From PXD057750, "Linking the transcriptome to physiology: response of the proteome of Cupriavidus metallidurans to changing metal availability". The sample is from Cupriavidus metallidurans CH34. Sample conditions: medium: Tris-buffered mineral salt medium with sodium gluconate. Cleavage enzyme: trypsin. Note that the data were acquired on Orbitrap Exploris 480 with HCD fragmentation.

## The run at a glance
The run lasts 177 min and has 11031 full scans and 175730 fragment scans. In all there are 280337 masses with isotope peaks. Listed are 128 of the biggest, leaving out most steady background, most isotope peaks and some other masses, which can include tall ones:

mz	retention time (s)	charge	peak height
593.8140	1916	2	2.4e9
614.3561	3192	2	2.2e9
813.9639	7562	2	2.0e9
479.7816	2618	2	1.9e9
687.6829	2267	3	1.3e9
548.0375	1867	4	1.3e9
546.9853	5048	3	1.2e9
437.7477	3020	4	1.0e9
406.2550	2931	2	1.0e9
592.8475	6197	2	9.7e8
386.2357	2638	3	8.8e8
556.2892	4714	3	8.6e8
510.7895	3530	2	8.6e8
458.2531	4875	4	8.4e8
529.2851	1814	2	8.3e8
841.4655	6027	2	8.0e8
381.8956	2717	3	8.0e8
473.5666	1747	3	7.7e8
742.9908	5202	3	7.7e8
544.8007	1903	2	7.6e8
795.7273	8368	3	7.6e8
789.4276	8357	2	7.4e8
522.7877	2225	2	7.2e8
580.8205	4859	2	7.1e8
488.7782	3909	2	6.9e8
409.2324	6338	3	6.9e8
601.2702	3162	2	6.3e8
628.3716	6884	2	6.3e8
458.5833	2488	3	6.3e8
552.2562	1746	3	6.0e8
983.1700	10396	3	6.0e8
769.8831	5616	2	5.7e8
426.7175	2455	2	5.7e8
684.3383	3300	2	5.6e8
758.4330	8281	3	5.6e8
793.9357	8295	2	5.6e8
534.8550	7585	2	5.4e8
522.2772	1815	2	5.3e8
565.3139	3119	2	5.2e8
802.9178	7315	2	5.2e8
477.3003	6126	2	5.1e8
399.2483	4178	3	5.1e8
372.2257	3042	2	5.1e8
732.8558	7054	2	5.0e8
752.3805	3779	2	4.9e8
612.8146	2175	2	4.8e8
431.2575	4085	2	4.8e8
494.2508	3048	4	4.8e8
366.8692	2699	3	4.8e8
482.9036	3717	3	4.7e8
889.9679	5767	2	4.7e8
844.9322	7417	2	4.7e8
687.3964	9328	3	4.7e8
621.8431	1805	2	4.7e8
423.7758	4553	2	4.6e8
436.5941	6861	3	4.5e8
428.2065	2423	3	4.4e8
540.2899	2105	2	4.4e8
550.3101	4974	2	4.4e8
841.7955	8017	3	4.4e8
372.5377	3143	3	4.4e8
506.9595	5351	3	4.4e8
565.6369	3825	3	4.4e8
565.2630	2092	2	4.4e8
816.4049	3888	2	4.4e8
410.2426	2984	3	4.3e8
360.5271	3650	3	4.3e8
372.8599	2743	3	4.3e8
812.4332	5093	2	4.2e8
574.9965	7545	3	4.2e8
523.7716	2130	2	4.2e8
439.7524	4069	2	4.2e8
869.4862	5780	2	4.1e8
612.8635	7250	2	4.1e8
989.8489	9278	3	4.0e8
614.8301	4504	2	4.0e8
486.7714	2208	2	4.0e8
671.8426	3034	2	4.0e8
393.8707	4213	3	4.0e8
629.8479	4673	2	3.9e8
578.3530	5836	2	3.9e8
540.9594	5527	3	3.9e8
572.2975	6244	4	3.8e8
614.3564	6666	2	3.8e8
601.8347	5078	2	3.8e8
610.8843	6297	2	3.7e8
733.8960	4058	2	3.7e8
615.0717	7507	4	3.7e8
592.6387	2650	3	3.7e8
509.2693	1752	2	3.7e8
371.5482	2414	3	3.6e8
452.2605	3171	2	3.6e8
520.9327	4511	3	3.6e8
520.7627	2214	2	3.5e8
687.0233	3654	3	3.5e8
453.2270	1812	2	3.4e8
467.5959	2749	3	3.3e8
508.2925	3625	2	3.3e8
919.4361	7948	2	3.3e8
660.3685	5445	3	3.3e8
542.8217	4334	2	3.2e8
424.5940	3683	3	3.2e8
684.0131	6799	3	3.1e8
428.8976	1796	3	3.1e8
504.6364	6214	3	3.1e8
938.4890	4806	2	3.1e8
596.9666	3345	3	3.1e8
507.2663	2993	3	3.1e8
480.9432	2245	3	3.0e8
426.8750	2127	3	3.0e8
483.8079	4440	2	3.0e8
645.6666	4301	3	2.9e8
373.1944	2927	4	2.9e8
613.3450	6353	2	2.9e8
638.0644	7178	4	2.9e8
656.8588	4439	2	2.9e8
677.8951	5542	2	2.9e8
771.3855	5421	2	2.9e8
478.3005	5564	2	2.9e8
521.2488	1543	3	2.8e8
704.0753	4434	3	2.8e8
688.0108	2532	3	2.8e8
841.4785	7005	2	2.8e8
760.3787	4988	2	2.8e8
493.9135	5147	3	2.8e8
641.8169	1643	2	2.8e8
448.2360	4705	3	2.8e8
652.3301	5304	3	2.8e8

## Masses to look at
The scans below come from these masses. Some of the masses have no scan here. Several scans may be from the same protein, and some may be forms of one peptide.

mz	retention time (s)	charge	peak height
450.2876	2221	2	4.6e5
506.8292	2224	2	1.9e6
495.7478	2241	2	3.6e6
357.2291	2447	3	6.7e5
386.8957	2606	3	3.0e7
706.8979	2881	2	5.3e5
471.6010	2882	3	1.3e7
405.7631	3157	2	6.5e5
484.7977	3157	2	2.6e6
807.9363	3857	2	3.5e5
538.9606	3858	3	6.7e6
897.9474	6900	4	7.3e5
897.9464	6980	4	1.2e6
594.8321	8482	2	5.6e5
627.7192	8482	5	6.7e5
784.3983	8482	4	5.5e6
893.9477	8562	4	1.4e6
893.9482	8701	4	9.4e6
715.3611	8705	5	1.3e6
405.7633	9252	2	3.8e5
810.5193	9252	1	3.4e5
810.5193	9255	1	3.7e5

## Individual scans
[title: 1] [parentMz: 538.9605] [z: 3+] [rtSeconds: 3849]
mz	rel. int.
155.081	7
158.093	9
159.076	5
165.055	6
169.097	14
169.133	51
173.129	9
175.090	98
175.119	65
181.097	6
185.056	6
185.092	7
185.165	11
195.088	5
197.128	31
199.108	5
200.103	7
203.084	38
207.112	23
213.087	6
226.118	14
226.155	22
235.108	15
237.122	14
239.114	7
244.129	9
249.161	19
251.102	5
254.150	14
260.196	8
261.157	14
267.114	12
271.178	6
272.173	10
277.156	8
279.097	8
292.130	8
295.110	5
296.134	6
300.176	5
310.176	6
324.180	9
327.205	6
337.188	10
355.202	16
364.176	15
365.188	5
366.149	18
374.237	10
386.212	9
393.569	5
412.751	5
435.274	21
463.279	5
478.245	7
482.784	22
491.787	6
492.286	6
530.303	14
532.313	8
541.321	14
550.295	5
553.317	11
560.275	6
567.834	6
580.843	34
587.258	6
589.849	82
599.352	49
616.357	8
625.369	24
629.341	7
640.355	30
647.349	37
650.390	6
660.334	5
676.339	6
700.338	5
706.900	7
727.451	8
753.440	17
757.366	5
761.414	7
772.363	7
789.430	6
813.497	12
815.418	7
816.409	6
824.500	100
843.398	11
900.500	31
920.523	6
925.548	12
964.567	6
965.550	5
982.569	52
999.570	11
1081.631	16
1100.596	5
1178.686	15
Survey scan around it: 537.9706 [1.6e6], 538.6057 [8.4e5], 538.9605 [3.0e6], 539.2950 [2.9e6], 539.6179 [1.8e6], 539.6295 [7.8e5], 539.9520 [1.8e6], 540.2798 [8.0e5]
Assignment: AMYAPVGTPKPVIDR
Certainty: 99%
Fragment matches: y1-NH3 = 158.09 | GT internal = 159.08 | AP internal = 169.10 | PV-CO internal = 169.13 | a2 = 175.09 | y1 = 175.12 | TP-H2O internal = 181.10 | PV internal = 197.13 | TP internal = 199.11 | b2 = 203.08 | YA-CO internal = 207.11 | PK internal = 226.16 | YA internal = 235.11 | PVG internal = 254.15 | MY internal = 295.11 | y5++ = 300.18 | TPK internal = 327.21 | b3 = 366.15 | y7++ = 412.75 | y8++ = 463.28 | y9-H2O++ = 482.78 | y9++ = 491.79 | y9++ isotope = 492.29 | y10-H2O++ = 532.31 | y10++ = 541.32 | y11-H2O++ = 580.84 | y11++ = 589.85 | y5 = 599.35 | y12-H2O++ = 616.36 | y12++ = 625.37 | PKPVID internal = 650.39 | y13++ = 706.90 | y6 = 727.45 | y7 = 824.50 | y8 = 925.55 | y9-H2O = 964.57 | y9-NH3 = 965.55 | y9 = 982.57 | y10 = 1081.63 | y11 = 1178.69

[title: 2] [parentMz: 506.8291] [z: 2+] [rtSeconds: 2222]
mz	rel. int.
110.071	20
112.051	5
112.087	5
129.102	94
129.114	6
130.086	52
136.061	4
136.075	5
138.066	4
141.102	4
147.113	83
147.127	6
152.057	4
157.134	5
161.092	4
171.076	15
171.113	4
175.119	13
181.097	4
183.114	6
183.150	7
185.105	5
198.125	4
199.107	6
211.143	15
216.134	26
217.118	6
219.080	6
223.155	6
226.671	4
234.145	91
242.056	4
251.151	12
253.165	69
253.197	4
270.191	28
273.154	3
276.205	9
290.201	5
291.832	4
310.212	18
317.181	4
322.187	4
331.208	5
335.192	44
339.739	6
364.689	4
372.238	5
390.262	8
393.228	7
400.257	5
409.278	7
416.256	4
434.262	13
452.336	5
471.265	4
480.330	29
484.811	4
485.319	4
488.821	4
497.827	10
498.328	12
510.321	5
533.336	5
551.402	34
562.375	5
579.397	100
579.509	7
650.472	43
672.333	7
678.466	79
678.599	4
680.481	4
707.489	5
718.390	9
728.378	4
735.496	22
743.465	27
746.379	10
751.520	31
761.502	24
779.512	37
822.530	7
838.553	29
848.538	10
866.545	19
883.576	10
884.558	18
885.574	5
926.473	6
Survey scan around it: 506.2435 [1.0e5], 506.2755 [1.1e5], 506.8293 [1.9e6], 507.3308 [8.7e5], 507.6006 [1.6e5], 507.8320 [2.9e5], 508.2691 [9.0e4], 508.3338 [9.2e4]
Assignment: LRPLVVTSK
Certainty: 99%
Fragment matches: immonium R-NH3 = 112.09 | y1-H2O = 129.10 | immonium R = 129.11 | y1-NH3 = 130.09 | y1 = 147.11 | PL-CO internal = 183.15 | PL internal = 211.14 | y2-H2O = 216.13 | y2-NH3 = 217.12 | y2 = 234.15 | b2-NH3 = 253.17 | b2 = 270.19 | b5++ = 290.20 | PLV internal = 310.21 | y3-H2O = 317.18 | y3 = 335.19 | b6++ = 339.74 | y7++ = 372.24 | b7++ = 390.26 | PLVV internal = 409.28 | y4-H2O = 416.26 | y4 = 434.26 | a4 = 452.34 | b4 = 480.33 | p-H2O++ = 497.83 | p-H2O++ isotope = 498.33 | y5 = 533.34 | a5 = 551.40 | b5-NH3 = 562.38 | b5 = 579.40 | a6 = 650.47 | b6 = 678.47 | y7 = 743.47 | a7 = 751.52 | b7-H2O = 761.50 | b7 = 779.51 | a8 = 838.55 | b8-H2O = 848.54 | b8 = 866.55

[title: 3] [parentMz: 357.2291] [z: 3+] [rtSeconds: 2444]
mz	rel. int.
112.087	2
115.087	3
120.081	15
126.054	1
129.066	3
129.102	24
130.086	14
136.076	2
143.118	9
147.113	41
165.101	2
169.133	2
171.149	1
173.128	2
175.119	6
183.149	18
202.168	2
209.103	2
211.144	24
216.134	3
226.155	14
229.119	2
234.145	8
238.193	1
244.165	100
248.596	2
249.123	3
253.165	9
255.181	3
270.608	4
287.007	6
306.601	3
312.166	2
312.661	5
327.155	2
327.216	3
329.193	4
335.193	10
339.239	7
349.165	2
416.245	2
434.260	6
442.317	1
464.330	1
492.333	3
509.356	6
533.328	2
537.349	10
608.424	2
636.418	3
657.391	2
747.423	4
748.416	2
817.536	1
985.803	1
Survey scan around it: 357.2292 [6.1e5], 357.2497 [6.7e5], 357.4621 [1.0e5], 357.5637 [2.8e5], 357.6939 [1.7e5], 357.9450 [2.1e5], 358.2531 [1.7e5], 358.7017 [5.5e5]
Against scan 2, this peptide measures about 57.02 Da heavier. Recurring here: scan 2's y1, y2, y3, y4 and y5. Moved by the same mass: that scan's b2 to 327.22, b4 to 537.35, b5 to 636.42.
Assignment: [+57.0215]-LRPLVVTSK
Certainty: 65%
Fragment matches: immonium R-NH3 = 112.09 | y1-H2O = 129.10 | y1-NH3 = 130.09 | a1 = 143.12 | y1 = 147.11 | y2-H2O = 216.13 | y2 = 234.15 | b2 = 327.22 | y3 = 335.19 | y4 = 434.26 | a4 = 509.36 | y5 = 533.33 | b4 = 537.35 | a5 = 608.42 | b5 = 636.42

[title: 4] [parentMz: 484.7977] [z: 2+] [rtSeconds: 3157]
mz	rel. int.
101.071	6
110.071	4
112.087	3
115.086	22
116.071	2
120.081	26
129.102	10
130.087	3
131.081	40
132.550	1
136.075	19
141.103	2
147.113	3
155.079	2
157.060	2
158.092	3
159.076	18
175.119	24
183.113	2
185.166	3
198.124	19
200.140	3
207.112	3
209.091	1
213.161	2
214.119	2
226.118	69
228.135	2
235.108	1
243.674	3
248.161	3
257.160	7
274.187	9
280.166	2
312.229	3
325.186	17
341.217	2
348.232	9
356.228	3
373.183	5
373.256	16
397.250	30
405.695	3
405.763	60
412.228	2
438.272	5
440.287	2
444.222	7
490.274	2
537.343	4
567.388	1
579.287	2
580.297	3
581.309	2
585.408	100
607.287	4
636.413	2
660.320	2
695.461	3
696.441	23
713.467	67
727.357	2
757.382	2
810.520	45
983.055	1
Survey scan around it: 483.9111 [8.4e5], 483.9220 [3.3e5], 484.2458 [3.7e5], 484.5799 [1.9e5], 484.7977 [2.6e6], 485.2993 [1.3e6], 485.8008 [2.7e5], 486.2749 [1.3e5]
Assignment: SAPQVLVVR
Certainty: 99%
Fragment matches: immonium Q = 101.07 | immonium R-NH3 = 112.09 | a2 = 131.08 | y1-NH3 = 158.09 | b2 = 159.08 | y1 = 175.12 | VL-CO internal = 185.17 | PQ-CO internal = 198.12 | VL internal = 213.16 | PQ internal = 226.12 | a3 = 228.14 | y4++ = 243.67 | y2-NH3 = 257.16 | y2 = 274.19 | VLV internal = 312.23 | PQV internal = 325.19 | QVL internal = 341.22 | y3-NH3 = 356.23 | y3 = 373.26 | y7-NH3++ = 397.25 | y7++ = 405.76 | PQVL internal = 438.27 | QVLV internal = 440.29 | PQVLV internal = 537.34 | y5 = 585.41 | y6-NH3 = 696.44 | y6 = 713.47 | y7 = 810.52

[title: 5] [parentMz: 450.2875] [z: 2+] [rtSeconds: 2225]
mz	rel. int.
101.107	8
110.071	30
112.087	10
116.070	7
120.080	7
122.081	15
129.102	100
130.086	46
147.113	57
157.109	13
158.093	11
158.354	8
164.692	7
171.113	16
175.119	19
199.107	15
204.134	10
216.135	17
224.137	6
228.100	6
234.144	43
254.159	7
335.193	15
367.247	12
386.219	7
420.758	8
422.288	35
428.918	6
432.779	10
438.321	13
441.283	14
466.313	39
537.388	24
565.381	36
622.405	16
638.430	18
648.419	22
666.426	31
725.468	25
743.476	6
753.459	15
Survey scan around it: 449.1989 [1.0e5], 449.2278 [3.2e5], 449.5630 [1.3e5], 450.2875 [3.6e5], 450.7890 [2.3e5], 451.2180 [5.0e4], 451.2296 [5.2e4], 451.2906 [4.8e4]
Compared with scan 2, this peptide measures about 113.08 Da lighter. The peaks in common include scan 2's y1, y2, y3 and y7. Shifted by that mass: that scan's b4 to 367.25 (b3 here), b5 to 466.31 (b4 here), b6 to 565.38 (b5 here), b7 to 666.43 (b6 here), b8 to 753.46 (b7 here).
Assignment: RPLVVTSK
Certainty: 99%
Fragment matches: immonium K = 101.11 | immonium R-NH3 = 112.09 | y1-H2O = 129.10 | y1-NH3 = 130.09 | y1 = 147.11 | y2-H2O = 216.14 | y2 = 234.14 | b2 = 254.16 | y3 = 335.19 | b3 = 367.25 | a4 = 438.32 | p-H2O++ = 441.28 | b4 = 466.31 | a5 = 537.39 | b5 = 565.38 | a6 = 638.43 | b6-H2O = 648.42 | b6 = 666.43 | a7 = 725.47 | y7 = 743.48 | b7 = 753.46

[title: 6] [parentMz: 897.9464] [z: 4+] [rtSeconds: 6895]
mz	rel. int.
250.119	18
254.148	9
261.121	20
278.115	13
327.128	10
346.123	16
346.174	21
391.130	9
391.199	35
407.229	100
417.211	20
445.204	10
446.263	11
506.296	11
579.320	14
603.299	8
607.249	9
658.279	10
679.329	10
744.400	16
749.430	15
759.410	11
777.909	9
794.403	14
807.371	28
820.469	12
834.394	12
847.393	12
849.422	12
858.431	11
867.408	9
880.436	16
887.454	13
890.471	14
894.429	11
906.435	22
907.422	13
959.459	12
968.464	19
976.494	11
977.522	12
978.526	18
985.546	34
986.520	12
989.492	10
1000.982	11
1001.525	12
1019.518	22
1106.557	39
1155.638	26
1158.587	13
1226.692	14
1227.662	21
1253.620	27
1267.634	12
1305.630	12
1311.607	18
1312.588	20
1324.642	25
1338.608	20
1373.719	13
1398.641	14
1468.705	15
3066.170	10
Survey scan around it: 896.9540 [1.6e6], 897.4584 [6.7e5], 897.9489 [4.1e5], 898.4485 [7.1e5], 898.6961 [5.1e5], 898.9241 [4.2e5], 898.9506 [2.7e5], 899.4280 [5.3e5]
Assignment: LNYASSGN[+0.9840]GSLQHVSTELLNEM[+15.9949]AGIQITHVPYK
Certainty: 75%
Other contenders: LNYASSGNGSLQ[+0.9840]HVSTELLNEM[+15.9949]AGIQITHVPYK, 10%
Fragment matches (first sequence): NEM[+15.9949] internal = 391.13 | b3 = 391.20 | y3 = 407.23 | b4-NH3 = 445.20 | y4 = 506.30 | y6 = 744.40 | y17-H2O++ = 977.52 | y8 = 985.55 | y17++ = 986.52 | y10 = 1155.64 | y11 = 1226.69 | y22-H2O++ = 1253.62 | b13-H2O = 1312.59 | y12 = 1373.72 | y27-NH3++ = 1468.71

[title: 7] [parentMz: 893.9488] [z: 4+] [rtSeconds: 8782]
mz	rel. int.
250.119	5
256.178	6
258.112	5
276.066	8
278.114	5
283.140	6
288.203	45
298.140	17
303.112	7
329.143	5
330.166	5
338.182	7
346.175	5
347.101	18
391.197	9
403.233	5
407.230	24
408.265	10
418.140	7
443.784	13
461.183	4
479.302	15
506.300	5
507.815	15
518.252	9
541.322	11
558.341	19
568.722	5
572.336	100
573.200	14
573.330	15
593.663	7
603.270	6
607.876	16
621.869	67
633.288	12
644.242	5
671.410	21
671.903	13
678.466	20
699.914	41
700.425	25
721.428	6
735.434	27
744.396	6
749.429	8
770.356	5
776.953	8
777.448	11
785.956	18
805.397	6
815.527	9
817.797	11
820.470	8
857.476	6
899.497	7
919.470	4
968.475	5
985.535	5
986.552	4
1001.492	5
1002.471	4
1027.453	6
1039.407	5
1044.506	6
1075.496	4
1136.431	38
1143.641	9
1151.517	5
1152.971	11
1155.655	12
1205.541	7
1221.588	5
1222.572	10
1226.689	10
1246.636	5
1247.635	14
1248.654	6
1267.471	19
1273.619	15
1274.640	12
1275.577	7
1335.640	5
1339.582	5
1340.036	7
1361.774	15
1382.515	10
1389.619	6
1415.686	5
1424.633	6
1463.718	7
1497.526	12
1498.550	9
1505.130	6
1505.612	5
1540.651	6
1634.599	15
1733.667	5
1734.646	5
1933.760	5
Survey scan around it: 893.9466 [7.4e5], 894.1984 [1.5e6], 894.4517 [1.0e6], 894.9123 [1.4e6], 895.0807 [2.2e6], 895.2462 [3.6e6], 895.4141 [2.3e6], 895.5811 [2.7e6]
Assignment: LNYASSGN[+0.9840]GSLQHVSTELLNEMAGIQITHVPYK
Certainty: 70%
Other contenders: LNYASSGNGSLQHVSTELLN[+0.9840]EMAGIQITHVPYK, 10%
Fragment matches (first sequence): b3 = 391.20 | y3 = 407.23 | y4 = 506.30 | y6 = 744.40 | y7 = 857.48 | y8 = 985.54 | y10 = 1155.66 | y11 = 1226.69

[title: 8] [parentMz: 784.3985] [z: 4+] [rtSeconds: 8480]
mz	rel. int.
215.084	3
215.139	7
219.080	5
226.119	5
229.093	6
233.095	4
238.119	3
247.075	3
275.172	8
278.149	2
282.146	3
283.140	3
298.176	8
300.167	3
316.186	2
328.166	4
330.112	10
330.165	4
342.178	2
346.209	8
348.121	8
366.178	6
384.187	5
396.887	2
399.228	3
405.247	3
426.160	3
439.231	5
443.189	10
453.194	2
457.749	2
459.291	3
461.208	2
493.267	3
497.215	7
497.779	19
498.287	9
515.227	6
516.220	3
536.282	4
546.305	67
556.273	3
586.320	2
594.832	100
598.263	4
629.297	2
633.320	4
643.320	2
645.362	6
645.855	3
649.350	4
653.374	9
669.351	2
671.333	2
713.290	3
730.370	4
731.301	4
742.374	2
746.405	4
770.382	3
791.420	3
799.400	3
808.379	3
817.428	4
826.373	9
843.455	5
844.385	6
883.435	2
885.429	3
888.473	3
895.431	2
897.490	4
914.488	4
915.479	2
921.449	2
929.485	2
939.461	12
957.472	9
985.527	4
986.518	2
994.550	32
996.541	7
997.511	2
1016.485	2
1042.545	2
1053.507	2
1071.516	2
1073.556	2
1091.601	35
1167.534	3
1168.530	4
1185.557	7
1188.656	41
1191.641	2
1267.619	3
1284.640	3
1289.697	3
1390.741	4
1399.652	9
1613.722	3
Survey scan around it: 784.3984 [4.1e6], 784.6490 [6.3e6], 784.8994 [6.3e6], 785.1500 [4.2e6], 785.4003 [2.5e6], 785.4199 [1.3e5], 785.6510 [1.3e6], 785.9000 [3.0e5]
Assignment: GTGPAMTDLLGGNVDMTITTPPPLMGHIAAGK
Certainty: 99%
Fragment matches: MT-H2O internal = 215.08 | TI internal = 215.14 | DM-CO internal = 219.08 | GPA internal = 226.12 | GGN internal = 229.09 | MT internal = 233.10 | DM internal = 247.08 | y3 = 275.17 | TIT-H2O internal = 298.18 | TIT internal = 316.19 | MTD-H2O internal = 330.11 | TDL internal = 330.17 | LGGN internal = 342.18 | y4 = 346.21 | MTD internal = 348.12 | b5-H2O = 366.18 | b5 = 384.19 | y12+++ = 396.89 | PPPL internal = 405.25 | y5 = 459.29 | MTDL internal = 461.21 | b6-H2O = 497.22 | y10++ = 497.78 | b6 = 515.23 | y11++ = 546.31 | y12-NH3++ = 586.32 | y12++ = 594.83 | b7-H2O = 598.26 | PAMTDL internal = 629.30 | PPLMGH internal = 633.32 | y13++ = 645.36 | PLMGHI internal = 649.35 | y7 = 653.37 | b8-H2O = 713.29 | b8 = 731.30 | b9-H2O = 826.37 | b9 = 844.39 | y9 = 897.49 | b10-H2O = 939.46 | b10 = 957.47 | y10 = 994.55 | b12-H2O = 1053.51 | b12 = 1071.52 | y11 = 1091.60 | b13-H2O = 1167.53 | b13-NH3 = 1168.53 | b13 = 1185.56 | y12 = 1188.66 | b14 = 1284.64 | y13 = 1289.70 | y14 = 1390.74 | b15 = 1399.65 | b17-H2O = 1613.72

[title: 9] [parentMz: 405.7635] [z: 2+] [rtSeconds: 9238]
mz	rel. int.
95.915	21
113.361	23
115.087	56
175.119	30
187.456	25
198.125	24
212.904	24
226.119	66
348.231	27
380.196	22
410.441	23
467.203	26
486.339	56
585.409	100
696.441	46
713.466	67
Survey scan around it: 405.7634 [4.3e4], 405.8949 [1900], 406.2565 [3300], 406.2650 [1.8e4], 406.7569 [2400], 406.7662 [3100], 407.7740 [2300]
Compared with scan 4, the neutral mass is about 158.07 Da lighter. The peaks in common include that scan's y1, y5 and y6.
Assignment: PQVLVVR
Certainty: 98%
Fragment matches: y1 = 175.12 | a2 = 198.13 | b2 = 226.12 | y4 = 486.34 | y5 = 585.41 | y6-NH3 = 696.44 | y6 = 713.47

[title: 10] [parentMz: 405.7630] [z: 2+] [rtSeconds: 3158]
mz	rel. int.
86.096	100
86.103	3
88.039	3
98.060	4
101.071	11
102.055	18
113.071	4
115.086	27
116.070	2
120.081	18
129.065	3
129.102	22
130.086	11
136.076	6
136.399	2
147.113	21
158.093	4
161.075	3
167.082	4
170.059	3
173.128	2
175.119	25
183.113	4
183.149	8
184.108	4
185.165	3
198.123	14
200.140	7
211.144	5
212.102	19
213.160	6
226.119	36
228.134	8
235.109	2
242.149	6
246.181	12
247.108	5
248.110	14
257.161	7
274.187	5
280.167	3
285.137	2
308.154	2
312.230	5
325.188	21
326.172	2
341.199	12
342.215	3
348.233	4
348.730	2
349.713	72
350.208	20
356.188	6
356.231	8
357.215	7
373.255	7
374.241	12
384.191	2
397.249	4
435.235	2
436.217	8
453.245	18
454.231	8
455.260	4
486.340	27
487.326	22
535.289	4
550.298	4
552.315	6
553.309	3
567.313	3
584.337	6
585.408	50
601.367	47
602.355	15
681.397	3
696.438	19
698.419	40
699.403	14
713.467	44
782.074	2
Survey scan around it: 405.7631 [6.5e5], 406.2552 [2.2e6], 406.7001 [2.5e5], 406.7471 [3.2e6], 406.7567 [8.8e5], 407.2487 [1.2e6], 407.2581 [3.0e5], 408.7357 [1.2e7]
Same precursor as scan 9, but 101 min earlier. Shared peaks include that scan's b2, y1, y4, y5 and y6.
Assignment: PQVLVVR
Certainty: 99%
Fragment matches: immonium L/I = 86.10 | immonium Q = 101.07 | y1-NH3 = 158.09 | y1 = 175.12 | a2 = 198.12 | b2 = 226.12 | y2-NH3 = 257.16 | y2 = 274.19 | VLV internal = 312.23 | b3 = 325.19 | y3-NH3 = 356.23 | y3 = 373.26 | p-NH3++ = 397.25 | y4 = 486.34 | y5 = 585.41 | y6-NH3 = 696.44 | y6 = 713.47

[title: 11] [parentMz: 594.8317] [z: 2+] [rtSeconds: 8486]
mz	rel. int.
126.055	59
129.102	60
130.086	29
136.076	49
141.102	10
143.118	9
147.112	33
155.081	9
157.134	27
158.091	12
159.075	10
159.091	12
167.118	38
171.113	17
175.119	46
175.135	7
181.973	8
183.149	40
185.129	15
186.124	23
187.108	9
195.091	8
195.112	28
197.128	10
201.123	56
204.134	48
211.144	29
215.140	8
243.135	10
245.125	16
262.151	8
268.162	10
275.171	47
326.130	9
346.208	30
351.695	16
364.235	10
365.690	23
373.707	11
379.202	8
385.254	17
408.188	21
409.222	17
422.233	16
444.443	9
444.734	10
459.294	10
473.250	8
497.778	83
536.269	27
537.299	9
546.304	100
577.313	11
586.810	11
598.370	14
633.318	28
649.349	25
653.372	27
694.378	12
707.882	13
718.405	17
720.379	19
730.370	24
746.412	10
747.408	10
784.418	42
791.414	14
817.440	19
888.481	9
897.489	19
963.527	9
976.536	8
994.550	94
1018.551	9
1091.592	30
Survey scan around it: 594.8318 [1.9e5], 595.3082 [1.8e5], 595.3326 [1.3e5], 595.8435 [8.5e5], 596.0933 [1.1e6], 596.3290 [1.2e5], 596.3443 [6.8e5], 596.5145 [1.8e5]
Against scan 8, this peptide measures about 1945.92 Da lighter. The two peak together, so the shorter may have broken off the longer in the ion source. Shared peaks include that scan's y4, y5, y7, y9, y10, y10++, y11 and y11++.
Assignment: PPPLMGHIAAGK
Certainty: 99%
Fragment matches: y1-H2O = 129.10 | y1-NH3 = 130.09 | y1 = 147.11 | IA-CO internal = 157.13 | a2 = 167.12 | PL-CO internal = 183.15 | IA internal = 185.13 | y2-H2O = 186.12 | y2-NH3 = 187.11 | b2 = 195.11 | y2 = 204.13 | PL internal = 211.14 | y3 = 275.17 | MGH internal = 326.13 | y4 = 346.21 | b7++ = 365.69 | b8++ = 422.23 | y5 = 459.29 | y10++ = 497.78 | y11++ = 546.30 | PPLMGH internal = 633.32 | PLMGHI internal = 649.35 | y7 = 653.37 | b7 = 730.37 | y8 = 784.42 | y9 = 897.49 | y10 = 994.55 | y11 = 1091.59

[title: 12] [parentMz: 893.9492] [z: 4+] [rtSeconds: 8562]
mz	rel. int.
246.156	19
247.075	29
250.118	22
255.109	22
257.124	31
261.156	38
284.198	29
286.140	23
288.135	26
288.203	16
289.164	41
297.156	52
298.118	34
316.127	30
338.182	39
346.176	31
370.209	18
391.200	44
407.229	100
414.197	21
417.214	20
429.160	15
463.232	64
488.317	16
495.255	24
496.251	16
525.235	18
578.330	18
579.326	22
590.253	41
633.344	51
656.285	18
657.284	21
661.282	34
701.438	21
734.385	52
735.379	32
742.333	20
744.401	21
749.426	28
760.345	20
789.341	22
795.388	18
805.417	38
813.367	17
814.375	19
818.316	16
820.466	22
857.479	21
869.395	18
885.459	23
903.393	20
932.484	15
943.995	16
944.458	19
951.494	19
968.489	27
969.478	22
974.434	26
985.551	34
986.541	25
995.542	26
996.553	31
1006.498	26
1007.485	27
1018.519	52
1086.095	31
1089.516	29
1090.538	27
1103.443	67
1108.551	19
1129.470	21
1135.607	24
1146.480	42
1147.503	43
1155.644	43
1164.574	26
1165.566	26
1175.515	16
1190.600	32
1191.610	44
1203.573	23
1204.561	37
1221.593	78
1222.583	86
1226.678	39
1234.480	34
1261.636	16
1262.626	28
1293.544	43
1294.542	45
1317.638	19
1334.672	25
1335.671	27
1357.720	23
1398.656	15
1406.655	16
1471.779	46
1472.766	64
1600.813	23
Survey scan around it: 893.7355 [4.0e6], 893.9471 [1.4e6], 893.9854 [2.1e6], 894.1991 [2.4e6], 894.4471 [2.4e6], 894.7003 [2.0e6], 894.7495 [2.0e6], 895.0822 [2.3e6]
Assignment: LNYASSGN[+0.9840]GSLQHVSTELLNEMAGIQITHVPYK
Certainty: 75%
Other contenders: LNYASSGNGSLQHVSTELLNEMAGIQITHVPYK isolated at M+1, 5%
Fragment matches (first sequence): b3 = 391.20 | y3 = 407.23 | y10++ = 578.33 | b13-NH3++ = 657.28 | y13-NH3++ = 735.38 | y6 = 744.40 | y7 = 857.48 | y8 = 985.55 | y10 = 1155.64 | b12-H2O = 1175.52 | y21++ = 1190.60 | y11 = 1226.68 | y12 = 1357.72 | b27-NH3++ = 1406.66 | y14 = 1600.81

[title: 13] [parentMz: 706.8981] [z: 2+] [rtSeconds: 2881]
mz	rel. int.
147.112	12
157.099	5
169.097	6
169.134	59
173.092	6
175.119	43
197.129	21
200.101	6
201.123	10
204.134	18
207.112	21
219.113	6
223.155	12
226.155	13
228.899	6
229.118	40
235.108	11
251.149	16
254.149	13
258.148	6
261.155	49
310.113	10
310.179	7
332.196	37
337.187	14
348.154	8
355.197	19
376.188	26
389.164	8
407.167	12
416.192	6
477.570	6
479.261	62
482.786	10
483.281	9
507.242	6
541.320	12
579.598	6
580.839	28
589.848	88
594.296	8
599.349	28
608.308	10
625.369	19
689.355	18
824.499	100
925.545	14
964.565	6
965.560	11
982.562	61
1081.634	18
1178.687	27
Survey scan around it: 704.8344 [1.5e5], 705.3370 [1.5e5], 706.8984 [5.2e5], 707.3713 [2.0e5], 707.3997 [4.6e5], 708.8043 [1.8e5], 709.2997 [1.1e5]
Compared with scan 1, the neutral mass is about 202.08 Da lighter. Shared peaks include scan 1's y7, y8, y9, y10, y10++, y11, y11++ and y12++.
Assignment: YAPVGTPKPVIDR
Certainty: 99%
Fragment matches: VG internal = 157.10 | AP internal = 169.10 | PV-CO internal = 169.13 | y1 = 175.12 | PV internal = 197.13 | ID-CO internal = 201.12 | a2 = 207.11 | PK internal = 226.16 | ID internal = 229.12 | b2 = 235.11 | PVG internal = 254.15 | PVGT internal = 355.20 | y9-H2O++ = 482.79 | y10++ = 541.32 | y11-H2O++ = 580.84 | y11++ = 589.85 | y5 = 599.35 | y12++ = 625.37 | y7 = 824.50 | y8 = 925.55 | y9 = 982.56 | y10 = 1081.63 | y11 = 1178.69

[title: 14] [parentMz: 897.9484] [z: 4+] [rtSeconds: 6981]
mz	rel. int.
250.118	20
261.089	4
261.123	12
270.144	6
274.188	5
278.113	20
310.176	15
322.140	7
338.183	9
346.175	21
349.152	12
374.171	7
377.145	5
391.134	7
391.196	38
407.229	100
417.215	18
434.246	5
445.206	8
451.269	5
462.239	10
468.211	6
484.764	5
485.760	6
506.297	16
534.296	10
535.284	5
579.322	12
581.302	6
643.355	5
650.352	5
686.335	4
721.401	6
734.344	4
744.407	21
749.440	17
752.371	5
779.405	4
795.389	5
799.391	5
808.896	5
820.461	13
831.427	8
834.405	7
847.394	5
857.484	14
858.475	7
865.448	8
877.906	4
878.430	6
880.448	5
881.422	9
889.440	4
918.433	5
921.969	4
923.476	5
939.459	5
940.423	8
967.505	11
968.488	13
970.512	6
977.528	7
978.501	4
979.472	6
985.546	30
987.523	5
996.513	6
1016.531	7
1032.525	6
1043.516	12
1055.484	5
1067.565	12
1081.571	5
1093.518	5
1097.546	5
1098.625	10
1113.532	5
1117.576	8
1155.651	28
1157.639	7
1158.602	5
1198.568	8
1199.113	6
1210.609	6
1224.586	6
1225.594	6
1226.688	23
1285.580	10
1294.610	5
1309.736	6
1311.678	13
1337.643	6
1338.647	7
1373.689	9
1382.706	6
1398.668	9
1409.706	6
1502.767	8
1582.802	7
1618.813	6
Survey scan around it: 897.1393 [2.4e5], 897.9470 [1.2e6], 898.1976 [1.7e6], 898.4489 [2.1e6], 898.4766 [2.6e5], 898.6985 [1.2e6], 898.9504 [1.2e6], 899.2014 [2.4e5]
Assignment: LNYASSGN[+0.9840]GSLQHVSTELLNEM[+15.9949]AGIQITHVPYK
Certainty: 60%
Other contenders: LNYASSGNGSLQHVSTELLNEM[+15.9949]AGIQITHVPYK isolated at M+1, 25%
Fragment matches (first sequence): y2 = 310.18 | YAS internal = 322.14 | THV internal = 338.18 | NYA internal = 349.15 | b3-NH3 = 374.17 | b3 = 391.20 | y3 = 407.23 | b4-NH3 = 445.21 | ITHV internal = 451.27 | b4 = 462.24 | y8-NH3++ = 484.76 | y4 = 506.30 | y5 = 643.36 | y6 = 744.41 | y7 = 857.48 | y15++ = 865.45 | y8 = 985.55 | y9 = 1098.63 | y10 = 1155.65 | y11 = 1226.69 | y25-NH3++ = 1382.71 | y13 = 1502.77

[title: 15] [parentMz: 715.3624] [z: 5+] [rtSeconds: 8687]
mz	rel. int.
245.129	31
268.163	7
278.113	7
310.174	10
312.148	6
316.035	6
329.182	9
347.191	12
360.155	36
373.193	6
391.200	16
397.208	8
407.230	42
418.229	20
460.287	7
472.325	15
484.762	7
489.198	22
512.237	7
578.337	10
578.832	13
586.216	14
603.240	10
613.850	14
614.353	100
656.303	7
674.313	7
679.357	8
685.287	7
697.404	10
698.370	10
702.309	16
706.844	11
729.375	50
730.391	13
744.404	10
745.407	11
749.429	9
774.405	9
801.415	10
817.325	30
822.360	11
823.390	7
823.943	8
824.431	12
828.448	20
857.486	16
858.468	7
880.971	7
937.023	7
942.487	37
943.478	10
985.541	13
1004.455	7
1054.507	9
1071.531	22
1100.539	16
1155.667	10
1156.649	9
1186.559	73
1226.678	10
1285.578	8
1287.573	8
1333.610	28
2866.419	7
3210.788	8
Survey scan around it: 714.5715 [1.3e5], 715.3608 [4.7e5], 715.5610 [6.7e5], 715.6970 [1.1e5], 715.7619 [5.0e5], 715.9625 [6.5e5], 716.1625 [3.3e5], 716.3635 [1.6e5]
Assignment: LNYASSGNGSLQHVSTELLNEMAGIQITHVPYK isolated at M+1
Certainty: 65%
Other contenders: LNYASSGN[+0.9840]GSLQHVSTELLNEMAGIQITHVPYK, 15%; LNYASSGNGSLQHVSTELLN[+0.9840]EMAGIQITHVPYK, 10%
Fragment matches (first sequence): y2 = 310.17 | y8+++ = 329.18 | b3-H2O = 373.19 | b3 = 391.20 | y3 = 407.23 | y8-NH3++ = 484.76 | y10++ = 578.34 | y11++ = 613.85 | y11++ isotope = 614.35 | b13-H2O++ = 656.30 | y12++ = 679.36 | y6 = 744.40 | y6 isotope = 745.41 | y7 = 857.49 | y8 = 985.54 | y10 = 1155.67 | y11 = 1226.68

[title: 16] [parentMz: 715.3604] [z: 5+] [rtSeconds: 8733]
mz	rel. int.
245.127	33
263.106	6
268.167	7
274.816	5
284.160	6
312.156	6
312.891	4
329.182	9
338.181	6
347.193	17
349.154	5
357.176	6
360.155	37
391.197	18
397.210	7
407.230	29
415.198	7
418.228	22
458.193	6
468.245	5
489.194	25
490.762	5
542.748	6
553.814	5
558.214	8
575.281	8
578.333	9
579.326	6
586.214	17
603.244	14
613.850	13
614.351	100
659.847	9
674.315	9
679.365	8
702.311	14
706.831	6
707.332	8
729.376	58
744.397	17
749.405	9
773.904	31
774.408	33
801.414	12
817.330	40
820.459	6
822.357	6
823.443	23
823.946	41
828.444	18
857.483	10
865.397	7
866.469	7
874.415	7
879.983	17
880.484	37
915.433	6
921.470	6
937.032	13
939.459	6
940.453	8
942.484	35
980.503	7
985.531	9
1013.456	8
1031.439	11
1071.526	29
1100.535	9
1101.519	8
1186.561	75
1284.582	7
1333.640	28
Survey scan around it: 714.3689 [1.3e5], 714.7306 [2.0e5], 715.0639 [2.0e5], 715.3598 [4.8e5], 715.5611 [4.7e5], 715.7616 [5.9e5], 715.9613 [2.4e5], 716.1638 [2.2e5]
Assignment: LNYASSGN[+0.9840]GSLQHVSTELLNEMAGIQITHVPYK
Certainty: 70%
Other contenders: LNYASSGNGSLQHVSTELLN[+0.9840]EMAGIQITHVPYK, 15%
Fragment matches (first sequence): y8+++ = 329.18 | b3 = 391.20 | y3 = 407.23 | y10++ = 578.33 | y11++ = 613.85 | y12++ = 679.37 | b14-NH3++ = 706.83 | b14-NH3++ isotope = 707.33 | y6 = 744.40 | y7 = 857.48 | b17-NH3++ = 865.40 | y8 = 985.53

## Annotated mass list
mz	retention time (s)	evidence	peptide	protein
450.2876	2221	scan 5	RPLVVTSK	bug
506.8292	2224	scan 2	LRPLVVTSK	bug
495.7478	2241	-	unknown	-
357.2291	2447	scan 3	[+57.0215]-LRPLVVTSK (uncertain)	bug, if the peptide is right
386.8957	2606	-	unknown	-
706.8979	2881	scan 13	YAPVGTPKPVIDR	bug
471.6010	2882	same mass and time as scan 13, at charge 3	YAPVGTPKPVIDR	bug
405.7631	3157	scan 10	PQVLVVR	bug
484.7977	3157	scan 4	SAPQVLVVR	bug
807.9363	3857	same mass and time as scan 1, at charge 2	AMYAPVGTPKPVIDR	bug
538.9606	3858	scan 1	AMYAPVGTPKPVIDR	bug
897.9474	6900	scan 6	LNYASSGN[+0.9840]GSLQHVSTELLNEM[+15.9949]AGIQITHVPYK (uncertain)	bug, if the peptide is right
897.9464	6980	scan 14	LNYASSGN[+0.9840]GSLQHVSTELLNEM[+15.9949]AGIQITHVPYK (uncertain)	bug
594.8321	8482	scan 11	PPPLMGHIAAGK	bug
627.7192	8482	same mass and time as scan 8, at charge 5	GTGPAMTDLLGGNVDMTITTPPPLMGHIAAGK	bug
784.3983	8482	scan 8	GTGPAMTDLLGGNVDMTITTPPPLMGHIAAGK	bug
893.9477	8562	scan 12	LNYASSGN[+0.9840]GSLQHVSTELLNEMAGIQITHVPYK (uncertain)	bug, if the peptide is right
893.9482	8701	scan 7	LNYASSGN[+0.9840]GSLQHVSTELLNEMAGIQITHVPYK (uncertain)	bug, if the peptide is right
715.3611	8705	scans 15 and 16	LNYASSGN[+0.9840]GSLQHVSTELLNEMAGIQITHVPYK (uncertain)	bug
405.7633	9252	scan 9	PQVLVVR	bug
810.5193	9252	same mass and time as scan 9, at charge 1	PQVLVVR	bug
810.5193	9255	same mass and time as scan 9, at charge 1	PQVLVVR	bug

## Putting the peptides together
- Scans 1, 2, 4, 5, 8, 9, 10, 11, 13, 14, 15 and 16: 9 peptides of Extra-cytoplasmic Solute Receptor (bug, Q1LLH4). These scans cover residues 126-134, 156-229 and 256-270 of its 326 residues. Scans 3, 6, 7 and 12 may belong here too.